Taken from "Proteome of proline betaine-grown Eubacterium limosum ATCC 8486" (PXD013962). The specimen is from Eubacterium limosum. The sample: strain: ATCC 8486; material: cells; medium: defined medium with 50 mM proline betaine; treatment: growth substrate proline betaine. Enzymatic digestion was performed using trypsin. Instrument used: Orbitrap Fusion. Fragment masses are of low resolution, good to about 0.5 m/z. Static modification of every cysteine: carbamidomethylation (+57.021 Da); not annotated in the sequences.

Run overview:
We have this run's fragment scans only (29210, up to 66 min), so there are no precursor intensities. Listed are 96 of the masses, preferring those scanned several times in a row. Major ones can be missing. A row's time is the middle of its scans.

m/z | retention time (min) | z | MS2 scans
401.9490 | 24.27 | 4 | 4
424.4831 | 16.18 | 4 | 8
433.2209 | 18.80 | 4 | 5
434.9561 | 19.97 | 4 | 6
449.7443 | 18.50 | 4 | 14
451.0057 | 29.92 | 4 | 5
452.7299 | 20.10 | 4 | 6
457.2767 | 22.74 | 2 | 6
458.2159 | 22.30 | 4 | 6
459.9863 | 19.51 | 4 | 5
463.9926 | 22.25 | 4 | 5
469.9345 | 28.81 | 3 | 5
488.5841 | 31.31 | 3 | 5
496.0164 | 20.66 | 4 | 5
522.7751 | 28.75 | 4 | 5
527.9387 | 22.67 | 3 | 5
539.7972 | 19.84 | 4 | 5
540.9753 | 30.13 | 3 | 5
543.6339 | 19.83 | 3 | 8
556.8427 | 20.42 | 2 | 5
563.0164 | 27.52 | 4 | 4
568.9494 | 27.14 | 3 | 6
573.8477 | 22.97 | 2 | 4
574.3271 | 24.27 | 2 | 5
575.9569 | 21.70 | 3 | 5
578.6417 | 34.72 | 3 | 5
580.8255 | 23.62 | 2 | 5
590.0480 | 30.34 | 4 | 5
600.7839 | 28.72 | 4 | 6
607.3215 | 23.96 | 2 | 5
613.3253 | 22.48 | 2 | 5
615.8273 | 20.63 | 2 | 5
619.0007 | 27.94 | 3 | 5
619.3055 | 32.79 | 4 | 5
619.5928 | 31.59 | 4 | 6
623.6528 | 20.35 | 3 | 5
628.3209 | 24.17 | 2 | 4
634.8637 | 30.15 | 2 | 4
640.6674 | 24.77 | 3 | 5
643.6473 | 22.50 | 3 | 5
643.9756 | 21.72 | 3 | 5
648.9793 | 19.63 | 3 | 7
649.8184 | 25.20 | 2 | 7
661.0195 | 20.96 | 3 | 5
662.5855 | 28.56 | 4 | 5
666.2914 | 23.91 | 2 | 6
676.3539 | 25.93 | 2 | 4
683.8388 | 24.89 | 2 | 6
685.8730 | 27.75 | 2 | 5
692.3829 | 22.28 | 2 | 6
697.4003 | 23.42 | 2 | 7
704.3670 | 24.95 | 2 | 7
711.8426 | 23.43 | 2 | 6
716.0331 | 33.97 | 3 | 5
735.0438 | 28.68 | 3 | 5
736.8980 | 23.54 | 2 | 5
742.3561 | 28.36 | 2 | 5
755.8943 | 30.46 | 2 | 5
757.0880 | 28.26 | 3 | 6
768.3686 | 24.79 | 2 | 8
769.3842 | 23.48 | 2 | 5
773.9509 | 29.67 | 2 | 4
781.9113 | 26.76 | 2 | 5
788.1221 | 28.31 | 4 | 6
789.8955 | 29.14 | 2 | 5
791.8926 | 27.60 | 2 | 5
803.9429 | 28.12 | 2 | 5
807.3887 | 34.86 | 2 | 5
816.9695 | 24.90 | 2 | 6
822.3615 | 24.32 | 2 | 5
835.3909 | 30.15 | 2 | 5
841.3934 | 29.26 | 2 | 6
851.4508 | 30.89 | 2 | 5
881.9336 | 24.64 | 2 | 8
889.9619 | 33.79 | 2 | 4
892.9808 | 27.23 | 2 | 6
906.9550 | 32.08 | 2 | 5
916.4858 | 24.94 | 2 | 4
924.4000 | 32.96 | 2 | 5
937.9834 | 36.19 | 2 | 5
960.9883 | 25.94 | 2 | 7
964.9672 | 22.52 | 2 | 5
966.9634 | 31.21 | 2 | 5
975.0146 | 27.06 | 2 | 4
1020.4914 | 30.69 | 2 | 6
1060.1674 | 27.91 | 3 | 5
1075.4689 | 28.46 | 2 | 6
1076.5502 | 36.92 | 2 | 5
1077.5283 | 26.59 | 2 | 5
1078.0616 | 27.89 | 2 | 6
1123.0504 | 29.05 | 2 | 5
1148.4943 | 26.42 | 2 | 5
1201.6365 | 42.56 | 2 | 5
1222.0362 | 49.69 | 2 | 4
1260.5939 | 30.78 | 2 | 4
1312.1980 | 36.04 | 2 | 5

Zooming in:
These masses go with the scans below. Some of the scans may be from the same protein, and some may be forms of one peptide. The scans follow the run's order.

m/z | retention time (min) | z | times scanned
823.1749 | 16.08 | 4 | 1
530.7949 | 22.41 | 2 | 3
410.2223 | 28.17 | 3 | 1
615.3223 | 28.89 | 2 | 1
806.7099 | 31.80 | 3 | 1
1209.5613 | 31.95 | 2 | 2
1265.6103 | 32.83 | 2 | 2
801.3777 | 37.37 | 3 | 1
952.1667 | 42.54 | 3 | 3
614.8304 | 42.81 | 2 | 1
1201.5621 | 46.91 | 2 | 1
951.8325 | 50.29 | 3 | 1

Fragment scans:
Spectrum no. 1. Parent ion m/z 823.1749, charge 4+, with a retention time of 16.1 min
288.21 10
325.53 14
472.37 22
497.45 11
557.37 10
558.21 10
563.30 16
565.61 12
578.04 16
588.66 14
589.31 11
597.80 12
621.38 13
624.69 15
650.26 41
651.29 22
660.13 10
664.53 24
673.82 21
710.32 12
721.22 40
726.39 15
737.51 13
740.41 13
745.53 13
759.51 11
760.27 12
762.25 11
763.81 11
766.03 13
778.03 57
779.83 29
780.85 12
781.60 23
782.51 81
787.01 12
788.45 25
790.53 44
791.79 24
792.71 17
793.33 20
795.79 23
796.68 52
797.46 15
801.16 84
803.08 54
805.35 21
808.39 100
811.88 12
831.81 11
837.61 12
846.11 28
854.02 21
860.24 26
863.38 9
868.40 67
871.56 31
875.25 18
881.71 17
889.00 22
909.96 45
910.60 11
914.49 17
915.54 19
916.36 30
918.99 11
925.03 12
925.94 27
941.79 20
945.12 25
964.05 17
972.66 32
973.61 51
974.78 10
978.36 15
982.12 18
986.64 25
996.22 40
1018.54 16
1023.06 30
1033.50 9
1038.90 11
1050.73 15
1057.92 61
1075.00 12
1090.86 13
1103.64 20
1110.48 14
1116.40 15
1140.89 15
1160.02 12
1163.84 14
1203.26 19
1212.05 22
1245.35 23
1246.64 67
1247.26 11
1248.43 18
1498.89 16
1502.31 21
ID: KIETLPIPVIAAVN[Deamidated]GFALGGGCELSMSCDIR - 70%; alternatively KIETLPIPVIAAVNGFALGGGCELSMSCDIR with an M+1 precursor - 15%
A deamidated peptide is hard to tell from a heavier isotope of the unmodified one.
Source protein: short-chain-enoyl-CoA hydratase (B2M23_01190, A0AAC9QRI4)
Fragment assignments, taking the likeliest candidate:
y2	288.21
b4	472.37
y4	563.30
y5	650.26
y5 iso1	651.29
y13²⁺	721.22
b15²⁺	759.51
y14²⁺	778.03
y7	868.40
y17²⁺	915.54
b18²⁺	925.03
y18²⁺	972.66
b20²⁺	982.12
y20²⁺	1057.92
b22²⁺	1090.86
y9	1110.48
b12	1246.64
y24²⁺	1248.43

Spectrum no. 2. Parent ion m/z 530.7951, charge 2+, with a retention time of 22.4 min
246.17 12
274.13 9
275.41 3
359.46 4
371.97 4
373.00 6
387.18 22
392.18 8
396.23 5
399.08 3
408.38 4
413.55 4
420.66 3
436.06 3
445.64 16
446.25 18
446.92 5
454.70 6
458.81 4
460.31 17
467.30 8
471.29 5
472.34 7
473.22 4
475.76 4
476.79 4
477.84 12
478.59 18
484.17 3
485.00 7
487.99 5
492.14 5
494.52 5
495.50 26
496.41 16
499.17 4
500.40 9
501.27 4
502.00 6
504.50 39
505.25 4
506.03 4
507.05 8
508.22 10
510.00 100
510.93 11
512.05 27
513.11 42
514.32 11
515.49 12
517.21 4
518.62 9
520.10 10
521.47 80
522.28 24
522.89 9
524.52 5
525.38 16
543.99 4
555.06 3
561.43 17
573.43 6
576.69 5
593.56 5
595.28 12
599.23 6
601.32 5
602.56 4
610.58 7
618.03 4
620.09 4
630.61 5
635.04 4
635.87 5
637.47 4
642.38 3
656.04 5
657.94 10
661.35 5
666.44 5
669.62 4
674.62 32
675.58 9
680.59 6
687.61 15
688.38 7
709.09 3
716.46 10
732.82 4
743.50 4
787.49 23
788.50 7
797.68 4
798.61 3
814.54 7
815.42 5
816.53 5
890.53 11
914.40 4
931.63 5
ID: CLIITGAGQK - 99%
Source protein: short-chain-enoyl-CoA hydratase (B2M23_01190, A0AAC9QRI4)
Fragment assignments:
a2	246.17
b2	274.13
b3	387.18
y5	460.31
a4	472.34
b4	500.40
prec-H2O²⁺	521.47
y6	561.43
b5	601.32
y7	674.62
y7 iso1	675.58
y8	787.49
y8 iso1	788.50

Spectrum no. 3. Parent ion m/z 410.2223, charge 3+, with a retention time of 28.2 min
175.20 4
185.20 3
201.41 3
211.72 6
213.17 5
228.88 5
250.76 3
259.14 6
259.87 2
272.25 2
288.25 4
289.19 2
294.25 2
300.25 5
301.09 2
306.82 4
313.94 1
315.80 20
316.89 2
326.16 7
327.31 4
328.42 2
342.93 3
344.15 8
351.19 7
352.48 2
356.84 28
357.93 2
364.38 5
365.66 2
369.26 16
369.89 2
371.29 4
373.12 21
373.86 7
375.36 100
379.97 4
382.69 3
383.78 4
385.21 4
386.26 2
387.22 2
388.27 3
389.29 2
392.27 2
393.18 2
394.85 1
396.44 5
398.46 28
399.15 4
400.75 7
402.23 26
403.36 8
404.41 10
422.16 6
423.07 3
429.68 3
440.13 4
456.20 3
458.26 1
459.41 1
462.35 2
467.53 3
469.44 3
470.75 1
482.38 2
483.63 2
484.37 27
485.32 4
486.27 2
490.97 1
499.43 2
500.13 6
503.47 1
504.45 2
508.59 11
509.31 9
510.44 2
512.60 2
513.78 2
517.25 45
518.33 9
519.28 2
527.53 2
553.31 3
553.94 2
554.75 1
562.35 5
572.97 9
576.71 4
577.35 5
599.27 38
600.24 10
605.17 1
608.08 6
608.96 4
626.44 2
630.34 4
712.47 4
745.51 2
ID: VIDGVDLDNIR - 99%
Source protein: short-chain-enoyl-CoA hydratase (B2M23_01190, A0AAC9QRI4)
Fragment assignments:
y1	175.20
b2	213.17
y2	288.25
y5²⁺	315.80
b7²⁺	356.84
y6²⁺	373.12
y3	402.23
y3 iso1	403.36
prec-H2O³⁺	404.41
b5	484.37
b5 iso1	485.32
y9²⁺	508.59
y4	517.25
y4 iso1	518.33
b6	599.27
b6 iso1	600.24
y5	630.34
b7	712.47
y6	745.51

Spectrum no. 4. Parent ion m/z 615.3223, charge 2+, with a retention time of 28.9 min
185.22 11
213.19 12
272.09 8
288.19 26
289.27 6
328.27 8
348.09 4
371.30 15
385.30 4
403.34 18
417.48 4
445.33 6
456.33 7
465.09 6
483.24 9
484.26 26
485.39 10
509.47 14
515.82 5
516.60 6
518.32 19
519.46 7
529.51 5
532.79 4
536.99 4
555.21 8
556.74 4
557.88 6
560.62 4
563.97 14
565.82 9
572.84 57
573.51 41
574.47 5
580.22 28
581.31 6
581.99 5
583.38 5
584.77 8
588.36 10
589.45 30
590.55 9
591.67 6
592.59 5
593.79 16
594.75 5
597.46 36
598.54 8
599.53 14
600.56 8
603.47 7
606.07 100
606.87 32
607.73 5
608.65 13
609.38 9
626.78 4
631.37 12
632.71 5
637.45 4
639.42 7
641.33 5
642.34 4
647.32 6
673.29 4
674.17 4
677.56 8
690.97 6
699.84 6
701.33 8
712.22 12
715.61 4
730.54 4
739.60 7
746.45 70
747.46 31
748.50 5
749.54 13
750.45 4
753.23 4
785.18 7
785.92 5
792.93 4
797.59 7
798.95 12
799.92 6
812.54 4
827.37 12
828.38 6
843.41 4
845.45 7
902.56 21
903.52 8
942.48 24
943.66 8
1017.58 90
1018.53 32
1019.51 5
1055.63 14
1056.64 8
Compared with scan 3, this peptide measures about 0.98 Da heavier. The peaks in common include that scan's b2, b5, b6 and y2.
ID: VIDGVDLDN[Deamidated]IR - 99%
Source protein: short-chain-enoyl-CoA hydratase (B2M23_01190, A0AAC9QRI4)
Fragment assignments:
a2	185.22
b2	213.19
y2	288.19
b3	328.27
y3	403.34
a5	456.33
b5	484.26
b5 iso1	485.39
y9²⁺	509.47
y4	518.32
y4 iso1	519.46
y10²⁺	565.82
b6	599.53
prec-H2O²⁺	606.07
y5	631.37
y6	746.45
y6 iso1	747.46
y7	845.45
y8	902.56
y8 iso1	903.52
b9	942.48
b9 iso1	943.66
y9	1017.58
y9 iso1	1018.53
b10	1055.63
b10 iso1	1056.64

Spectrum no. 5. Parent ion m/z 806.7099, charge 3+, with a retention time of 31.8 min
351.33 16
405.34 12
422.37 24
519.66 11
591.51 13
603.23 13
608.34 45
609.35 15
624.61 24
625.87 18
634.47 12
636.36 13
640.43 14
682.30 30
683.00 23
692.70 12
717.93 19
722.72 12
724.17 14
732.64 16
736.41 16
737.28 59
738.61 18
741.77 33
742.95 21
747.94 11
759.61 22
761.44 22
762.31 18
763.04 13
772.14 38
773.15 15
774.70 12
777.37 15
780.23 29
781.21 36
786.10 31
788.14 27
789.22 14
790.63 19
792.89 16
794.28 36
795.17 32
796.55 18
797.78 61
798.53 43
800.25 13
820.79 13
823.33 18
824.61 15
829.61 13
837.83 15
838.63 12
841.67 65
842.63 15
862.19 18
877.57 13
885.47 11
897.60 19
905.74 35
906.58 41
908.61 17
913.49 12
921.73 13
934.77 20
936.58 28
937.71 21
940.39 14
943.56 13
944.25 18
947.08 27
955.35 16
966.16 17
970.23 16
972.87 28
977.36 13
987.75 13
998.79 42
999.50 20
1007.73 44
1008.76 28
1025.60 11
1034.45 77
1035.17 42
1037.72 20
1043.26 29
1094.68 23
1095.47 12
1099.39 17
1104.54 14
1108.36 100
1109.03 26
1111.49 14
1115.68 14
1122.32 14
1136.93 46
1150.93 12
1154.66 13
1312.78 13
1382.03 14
ID: SFVAGADIGEM[Oxidation]SSLTQAEGEAFGK - 99%
Source protein: short-chain-enoyl-CoA hydratase (B2M23_01190, A0AAC9QRI4)
Fragment assignments:
y3	351.33
y4	422.37
b12²⁺	591.51
y6	608.34
y6 iso1	609.35
b14-H2O²⁺	682.30
y14²⁺	736.41
y7	737.28
b15²⁺	741.77
b8	761.44
y16²⁺	829.61
b17²⁺	841.67
b18²⁺	905.74
y9	936.58
y9 iso1	937.71
y18²⁺	943.56
y20²⁺	1007.73
b21²⁺	1034.45
y21²⁺	1043.26
b22²⁺	1108.36
b23²⁺	1136.93

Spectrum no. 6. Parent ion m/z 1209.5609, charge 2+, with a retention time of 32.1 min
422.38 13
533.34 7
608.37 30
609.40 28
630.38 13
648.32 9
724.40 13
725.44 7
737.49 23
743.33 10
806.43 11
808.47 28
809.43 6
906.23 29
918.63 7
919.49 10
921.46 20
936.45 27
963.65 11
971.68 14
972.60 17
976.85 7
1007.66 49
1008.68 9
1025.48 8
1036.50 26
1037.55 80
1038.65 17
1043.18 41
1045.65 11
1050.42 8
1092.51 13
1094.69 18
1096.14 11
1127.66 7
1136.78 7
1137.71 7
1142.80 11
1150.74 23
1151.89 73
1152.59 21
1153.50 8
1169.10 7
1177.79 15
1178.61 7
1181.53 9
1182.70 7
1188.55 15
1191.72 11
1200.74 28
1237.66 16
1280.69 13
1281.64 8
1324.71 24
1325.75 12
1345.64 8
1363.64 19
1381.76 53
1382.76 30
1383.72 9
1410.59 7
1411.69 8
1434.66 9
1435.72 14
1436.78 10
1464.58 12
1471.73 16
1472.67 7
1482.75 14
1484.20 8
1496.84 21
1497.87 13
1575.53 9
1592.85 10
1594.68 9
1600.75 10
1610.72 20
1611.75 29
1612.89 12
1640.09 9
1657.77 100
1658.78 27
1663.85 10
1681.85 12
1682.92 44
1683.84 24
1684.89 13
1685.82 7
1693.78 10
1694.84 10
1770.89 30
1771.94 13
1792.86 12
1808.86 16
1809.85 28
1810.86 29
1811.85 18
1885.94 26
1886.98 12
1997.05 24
The same neutral mass as scan 5, in a different charge state and at about the same time. Recurring here: that scan's y4, y6, y7, y9, y20²⁺ and y21²⁺.
ID: SFVAGADIGEM[Oxidation]SSLTQAEGEAFGK - 99%
Source protein: short-chain-enoyl-CoA hydratase (B2M23_01190, A0AAC9QRI4)
Fragment assignments:
y4	422.38
y6	608.37
b7-H2O	630.38
b7	648.32
y7	737.49
y8	808.47
y8 iso1	809.43
y9-H2O	918.63
a10 or y9-NH3	919.49
y9	936.45
y20²⁺	1007.66
y10	1037.55
y10 iso1	1038.65
y21²⁺	1043.18
b11	1094.69
y11	1150.74
b12	1181.53
b12 iso1	1182.70
prec-H2O²⁺	1200.74
y12	1237.66
y13	1324.71
y13 iso1	1325.75
b14-H2O	1363.64
b14	1381.76
b14 iso1	1382.76
y14	1471.73
y14 iso1	1472.67
b15	1482.75
b16-H2O	1592.85
y15	1600.75
b16	1610.72
y16	1657.77
y16 iso1	1658.78
b17-H2O	1663.85
b17	1681.85
y17	1770.89
y17 iso1	1771.94
b18-H2O	1792.86
y18	1885.94
y18 iso1	1886.98

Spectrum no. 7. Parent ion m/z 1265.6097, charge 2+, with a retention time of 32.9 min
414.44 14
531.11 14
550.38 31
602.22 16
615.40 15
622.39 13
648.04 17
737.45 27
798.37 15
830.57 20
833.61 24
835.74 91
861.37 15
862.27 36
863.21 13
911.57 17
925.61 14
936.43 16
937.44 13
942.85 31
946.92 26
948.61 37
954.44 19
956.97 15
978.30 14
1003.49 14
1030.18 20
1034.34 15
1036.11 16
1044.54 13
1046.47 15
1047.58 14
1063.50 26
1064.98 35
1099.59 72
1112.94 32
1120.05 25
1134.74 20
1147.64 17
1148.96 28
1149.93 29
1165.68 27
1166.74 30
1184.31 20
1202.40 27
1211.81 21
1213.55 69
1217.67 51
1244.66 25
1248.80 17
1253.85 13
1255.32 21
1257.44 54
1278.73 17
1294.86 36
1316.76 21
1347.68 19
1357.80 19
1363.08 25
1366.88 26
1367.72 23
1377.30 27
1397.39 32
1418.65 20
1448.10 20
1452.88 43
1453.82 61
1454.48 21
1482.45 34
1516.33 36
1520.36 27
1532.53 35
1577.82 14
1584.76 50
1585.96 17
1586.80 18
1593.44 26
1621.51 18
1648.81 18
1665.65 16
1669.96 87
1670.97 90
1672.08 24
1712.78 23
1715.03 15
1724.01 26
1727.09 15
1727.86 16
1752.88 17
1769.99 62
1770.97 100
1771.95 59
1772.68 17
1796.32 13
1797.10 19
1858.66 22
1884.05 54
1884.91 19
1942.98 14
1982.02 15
ID: SFVAGADIGEMSSLTQAEGEAFGKK - 99%
Source protein: short-chain-enoyl-CoA hydratase (B2M23_01190, A0AAC9QRI4)
Fragment assignments:
y5	550.38
y9	936.43
b12-H2O or y11-H2O	1147.64
y23²⁺	1148.96
y11 or b12	1165.68
y12	1278.73
b14-H2O or y13-H2O	1347.68
y14	1452.88
b16-NH3	1577.82
b17-NH3	1648.81
y16	1712.78
y17-NH3	1752.88
y17	1769.99

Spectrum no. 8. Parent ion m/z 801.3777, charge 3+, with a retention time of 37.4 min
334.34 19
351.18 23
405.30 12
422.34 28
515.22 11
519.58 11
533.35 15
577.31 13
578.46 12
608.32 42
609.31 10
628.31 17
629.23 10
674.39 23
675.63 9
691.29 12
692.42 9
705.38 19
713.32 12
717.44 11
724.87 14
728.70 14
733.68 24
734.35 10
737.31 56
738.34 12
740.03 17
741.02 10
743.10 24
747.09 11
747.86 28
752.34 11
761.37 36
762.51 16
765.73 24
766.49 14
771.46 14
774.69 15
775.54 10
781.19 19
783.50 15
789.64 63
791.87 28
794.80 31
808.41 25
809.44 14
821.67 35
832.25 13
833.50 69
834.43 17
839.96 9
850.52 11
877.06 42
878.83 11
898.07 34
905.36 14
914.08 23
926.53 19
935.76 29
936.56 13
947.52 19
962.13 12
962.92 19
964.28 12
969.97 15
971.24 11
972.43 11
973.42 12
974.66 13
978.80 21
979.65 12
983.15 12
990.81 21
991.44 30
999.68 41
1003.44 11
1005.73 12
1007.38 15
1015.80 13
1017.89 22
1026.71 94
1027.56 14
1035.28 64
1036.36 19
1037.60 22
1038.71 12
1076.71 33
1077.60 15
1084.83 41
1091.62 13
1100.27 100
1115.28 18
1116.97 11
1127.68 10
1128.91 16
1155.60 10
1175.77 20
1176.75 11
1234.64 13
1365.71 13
Relative to scan 6, the neutral mass is about 16.00 Da lighter. The peaks in common include that scan's y4, y6, y7, y8 and y10. Moved by the same mass, divided by the ion's charge: scan 6's b14 to 1365.71, y20²⁺ to 999.68, y21²⁺ to 1035.28.
ID: SFVAGADIGEMSSLTQAEGEAFGK - 98%
Source protein: short-chain-enoyl-CoA hydratase (B2M23_01190, A0AAC9QRI4)
Fragment assignments:
y3	351.18
y4	422.34
b6-H2O	515.22
b6 or y5-H2O	533.35
y6	608.32
y6 iso1	609.31
y7	737.31
y7 iso1	738.34
b8	761.37
b8 iso1	762.51
y8	808.41
y8 iso1	809.44
y16²⁺	821.67
b17²⁺	833.50
b18²⁺	898.07
b19²⁺ or y18-H2O²⁺	926.53
b10	947.52
y19²⁺	971.24
y20²⁺	999.68
b21²⁺	1026.71
y21²⁺	1035.28
y10	1037.60
y10 iso1	1038.71
y22²⁺	1084.83
b22²⁺	1100.27
b14	1365.71

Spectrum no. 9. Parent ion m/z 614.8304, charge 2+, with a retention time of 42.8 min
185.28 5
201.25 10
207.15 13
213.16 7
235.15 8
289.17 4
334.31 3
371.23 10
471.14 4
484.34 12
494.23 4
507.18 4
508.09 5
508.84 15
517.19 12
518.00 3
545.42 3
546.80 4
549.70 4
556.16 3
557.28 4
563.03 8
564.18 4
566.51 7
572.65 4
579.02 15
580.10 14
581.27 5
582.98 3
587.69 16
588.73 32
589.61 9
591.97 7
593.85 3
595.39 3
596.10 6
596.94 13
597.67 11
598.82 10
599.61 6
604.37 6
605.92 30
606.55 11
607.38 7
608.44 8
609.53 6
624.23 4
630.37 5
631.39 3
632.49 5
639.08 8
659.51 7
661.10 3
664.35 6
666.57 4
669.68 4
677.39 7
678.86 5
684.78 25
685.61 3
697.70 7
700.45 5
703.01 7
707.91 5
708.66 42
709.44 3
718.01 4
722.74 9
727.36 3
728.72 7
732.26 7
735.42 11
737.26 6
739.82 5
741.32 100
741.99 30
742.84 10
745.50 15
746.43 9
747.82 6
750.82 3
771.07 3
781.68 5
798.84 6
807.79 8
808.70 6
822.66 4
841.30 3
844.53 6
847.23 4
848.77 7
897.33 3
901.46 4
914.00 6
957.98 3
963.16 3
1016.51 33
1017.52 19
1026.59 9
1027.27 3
Same neutral mass as scan 3, in a different charge state, but 15 min later. The peaks in common include scan 3's b2, b5, y4, y5, y6 and y9²⁺.
ID: VIDGVDLDNIR - 99%
Source protein: short-chain-enoyl-CoA hydratase (B2M23_01190, A0AAC9QRI4)
Fragment assignments:
b2	213.16
b5	484.34
y9²⁺	508.84
y4	517.19
y4 iso1	518.00
prec-H2O²⁺	605.92
y5	630.37
y6-H2O	727.36
y6	745.50
y6 iso1	746.43
y7	844.53
y8	901.46
y9	1016.51
y9 iso1	1017.52
a10	1026.59

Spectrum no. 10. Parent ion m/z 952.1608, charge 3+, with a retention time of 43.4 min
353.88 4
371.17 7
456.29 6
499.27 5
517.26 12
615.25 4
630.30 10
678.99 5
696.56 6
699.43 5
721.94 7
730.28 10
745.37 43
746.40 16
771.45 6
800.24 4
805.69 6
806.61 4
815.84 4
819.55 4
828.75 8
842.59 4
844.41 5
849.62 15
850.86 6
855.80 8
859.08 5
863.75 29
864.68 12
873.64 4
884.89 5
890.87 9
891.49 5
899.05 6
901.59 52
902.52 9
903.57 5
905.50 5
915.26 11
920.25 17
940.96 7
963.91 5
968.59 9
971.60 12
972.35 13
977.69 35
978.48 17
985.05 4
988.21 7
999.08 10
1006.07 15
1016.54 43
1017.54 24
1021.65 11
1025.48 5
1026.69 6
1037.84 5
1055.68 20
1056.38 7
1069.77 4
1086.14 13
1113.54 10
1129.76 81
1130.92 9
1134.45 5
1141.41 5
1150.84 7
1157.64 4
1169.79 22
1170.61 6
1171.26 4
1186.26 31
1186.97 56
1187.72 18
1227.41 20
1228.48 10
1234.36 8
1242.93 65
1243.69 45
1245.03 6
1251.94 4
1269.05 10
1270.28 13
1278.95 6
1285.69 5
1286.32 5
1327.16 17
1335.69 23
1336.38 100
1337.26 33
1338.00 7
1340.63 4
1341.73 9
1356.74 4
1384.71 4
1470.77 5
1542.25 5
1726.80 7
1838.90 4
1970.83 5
ID: ALN[Deamidated]ALNSEVLEDLDKVIDGVDLDNIR - 25%; alternatively ALNALN[Deamidated]SEVLEDLDKVIDGVDLDNIR - 5%
Positional isomers that this scan does not fully resolve.
Source protein: short-chain-enoyl-CoA hydratase (B2M23_01190, A0AAC9QRI4), if the peptide is right
Fragment assignments, taking the likeliest candidate:
b4	371.17
y4-H2O	499.27
y4	517.26
y5	630.30
y12²⁺	678.99
y6	745.37
y6 iso1	746.40
y7	844.41
b16²⁺	863.75
y24³⁺	890.87
y8	901.59
y8 iso1	902.52
y16²⁺	915.26
b17²⁺	920.25
b18-H2O²⁺	968.59
y17²⁺	971.60
b18²⁺	977.69
b19²⁺	1006.07
y9	1016.54
y9 iso1	1017.54
b10	1026.69
b20²⁺	1055.68
b21²⁺	1113.54
y10	1129.76
y10 iso1	1130.92
b22²⁺	1169.79
y21²⁺	1186.26
b23²⁺	1227.41
y22²⁺	1242.93
y24²⁺	1335.69
y12	1356.74
b17	1838.90

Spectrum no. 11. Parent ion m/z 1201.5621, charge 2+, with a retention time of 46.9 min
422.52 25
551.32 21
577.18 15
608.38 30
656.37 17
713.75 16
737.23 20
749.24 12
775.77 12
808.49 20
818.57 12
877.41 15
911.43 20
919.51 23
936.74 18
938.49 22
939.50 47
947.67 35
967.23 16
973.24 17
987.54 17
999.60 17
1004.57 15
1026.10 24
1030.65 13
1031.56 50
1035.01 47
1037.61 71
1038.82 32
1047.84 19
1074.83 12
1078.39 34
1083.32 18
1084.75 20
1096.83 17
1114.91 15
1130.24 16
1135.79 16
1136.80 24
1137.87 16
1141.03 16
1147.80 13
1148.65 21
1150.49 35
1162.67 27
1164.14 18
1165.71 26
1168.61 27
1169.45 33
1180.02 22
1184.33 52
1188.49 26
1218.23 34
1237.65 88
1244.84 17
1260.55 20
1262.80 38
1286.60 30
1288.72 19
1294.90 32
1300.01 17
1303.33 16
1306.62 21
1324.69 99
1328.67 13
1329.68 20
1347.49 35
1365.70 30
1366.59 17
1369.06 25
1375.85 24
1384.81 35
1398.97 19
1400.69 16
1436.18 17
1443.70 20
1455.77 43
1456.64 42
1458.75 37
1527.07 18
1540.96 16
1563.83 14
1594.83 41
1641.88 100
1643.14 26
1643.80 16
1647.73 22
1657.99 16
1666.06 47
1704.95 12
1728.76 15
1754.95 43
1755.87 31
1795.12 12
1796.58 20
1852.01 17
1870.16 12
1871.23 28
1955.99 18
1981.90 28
The same neutral mass as scan 8, at another charge, but 10 min later. The peaks in common include that scan's b10, b14, y6, y8, y10, y20²⁺, y21²⁺ and y22²⁺.
ID: SFVAGADIGEMSSLTQAEGEAFGK - 99%
Source protein: short-chain-enoyl-CoA hydratase (B2M23_01190, A0AAC9QRI4)
Fragment assignments:
y5	551.32
y6	608.38
y8	808.49
b9	818.57
a10 or y9-NH3	919.51
b10	947.67
y20²⁺	999.60
y21²⁺	1035.01
y10	1037.61
y22²⁺	1084.75
y11	1150.49
b12	1165.71
y12	1237.65
y13	1324.69
b14	1365.70
b14 iso1	1366.59
y14	1455.77
y14 iso1	1456.64
b16	1594.83
y16	1641.88
y17	1754.95
y17 iso1	1755.87
b19	1852.01

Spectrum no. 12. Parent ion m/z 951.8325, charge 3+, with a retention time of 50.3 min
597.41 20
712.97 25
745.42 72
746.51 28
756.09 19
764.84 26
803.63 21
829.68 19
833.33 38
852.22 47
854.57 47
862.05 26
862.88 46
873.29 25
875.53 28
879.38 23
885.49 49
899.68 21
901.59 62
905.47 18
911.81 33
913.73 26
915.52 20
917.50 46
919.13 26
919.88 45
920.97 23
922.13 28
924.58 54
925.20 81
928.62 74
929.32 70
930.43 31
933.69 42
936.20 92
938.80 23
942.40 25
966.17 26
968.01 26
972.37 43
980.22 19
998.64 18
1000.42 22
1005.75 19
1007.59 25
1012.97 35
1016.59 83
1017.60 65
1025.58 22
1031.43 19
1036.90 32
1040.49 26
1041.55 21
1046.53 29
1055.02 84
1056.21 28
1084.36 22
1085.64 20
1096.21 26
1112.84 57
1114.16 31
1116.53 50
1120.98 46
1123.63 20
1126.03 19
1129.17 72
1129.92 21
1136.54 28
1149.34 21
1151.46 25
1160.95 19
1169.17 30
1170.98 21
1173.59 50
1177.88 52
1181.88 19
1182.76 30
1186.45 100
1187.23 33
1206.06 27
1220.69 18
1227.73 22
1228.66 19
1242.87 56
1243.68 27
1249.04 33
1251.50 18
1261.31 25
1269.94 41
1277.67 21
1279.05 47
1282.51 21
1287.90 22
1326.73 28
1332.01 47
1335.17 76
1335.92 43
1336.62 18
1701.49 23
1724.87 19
Compared with scan 9, the neutral mass is about 1624.83 Da heavier. Recurring here: scan 9's y6, y8 and y9.
ID: ALNALNSEVLEDLDKVIDGVDLDNIR - 99%
Source protein: short-chain-enoyl-CoA hydratase (B2M23_01190, A0AAC9QRI4)
Fragment assignments:
b6	597.41
y6	745.42
y6 iso1	746.51
b16²⁺	862.88
y8	901.59
b17²⁺	919.88
b19²⁺	1005.75
b10-H2O	1007.59
y9	1016.59
y9 iso1	1017.60
b10	1025.58
b20²⁺	1055.02
y19²⁺	1085.64
b21²⁺	1112.84
y20²⁺	1129.17
b22²⁺	1169.17
y21²⁺	1186.45
y22²⁺	1242.87
y24²⁺	1335.17
b16	1724.87

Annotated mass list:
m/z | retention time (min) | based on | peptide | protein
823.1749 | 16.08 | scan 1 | KIETLPIPVIAAVN[Deamidated]GFALGGGCELSMSCDIR (uncertain) | short-chain-enoyl-CoA hydratase (A0AAC9QRI4)
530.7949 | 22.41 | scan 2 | CLIITGAGQK | short-chain-enoyl-CoA hydratase (A0AAC9QRI4)
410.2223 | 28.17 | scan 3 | VIDGVDLDNIR | short-chain-enoyl-CoA hydratase (A0AAC9QRI4)
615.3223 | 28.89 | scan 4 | VIDGVDLDN[Deamidated]IR | short-chain-enoyl-CoA hydratase (A0AAC9QRI4)
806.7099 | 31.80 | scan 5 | SFVAGADIGEM[Oxidation]SSLTQAEGEAFGK | short-chain-enoyl-CoA hydratase (A0AAC9QRI4)
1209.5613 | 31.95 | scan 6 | SFVAGADIGEM[Oxidation]SSLTQAEGEAFGK | short-chain-enoyl-CoA hydratase (A0AAC9QRI4)
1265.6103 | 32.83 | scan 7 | SFVAGADIGEMSSLTQAEGEAFGKK | short-chain-enoyl-CoA hydratase (A0AAC9QRI4)
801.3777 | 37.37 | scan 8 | SFVAGADIGEMSSLTQAEGEAFGK | short-chain-enoyl-CoA hydratase (A0AAC9QRI4)
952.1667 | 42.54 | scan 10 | ALN[Deamidated]ALNSEVLEDLDKVIDGVDLDNIR (only a guess) | short-chain-enoyl-CoA hydratase (A0AAC9QRI4), if the peptide is right
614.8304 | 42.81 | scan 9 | VIDGVDLDNIR | short-chain-enoyl-CoA hydratase (A0AAC9QRI4)
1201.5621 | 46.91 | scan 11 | SFVAGADIGEMSSLTQAEGEAFGK | short-chain-enoyl-CoA hydratase (A0AAC9QRI4)
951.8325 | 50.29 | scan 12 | ALNALNSEVLEDLDKVIDGVDLDNIR | short-chain-enoyl-CoA hydratase (A0AAC9QRI4)

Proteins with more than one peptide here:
- Scans 1, 2, 3, 4, 5, 6, 7, 8, 9, 11 and 12: 6 peptides of short-chain-enoyl-CoA hydratase (B2M23_01190, A0AAC9QRI4). These scans cover residues 22-82 and 89-119 of its 258 residues. Scan 10 may belong here too.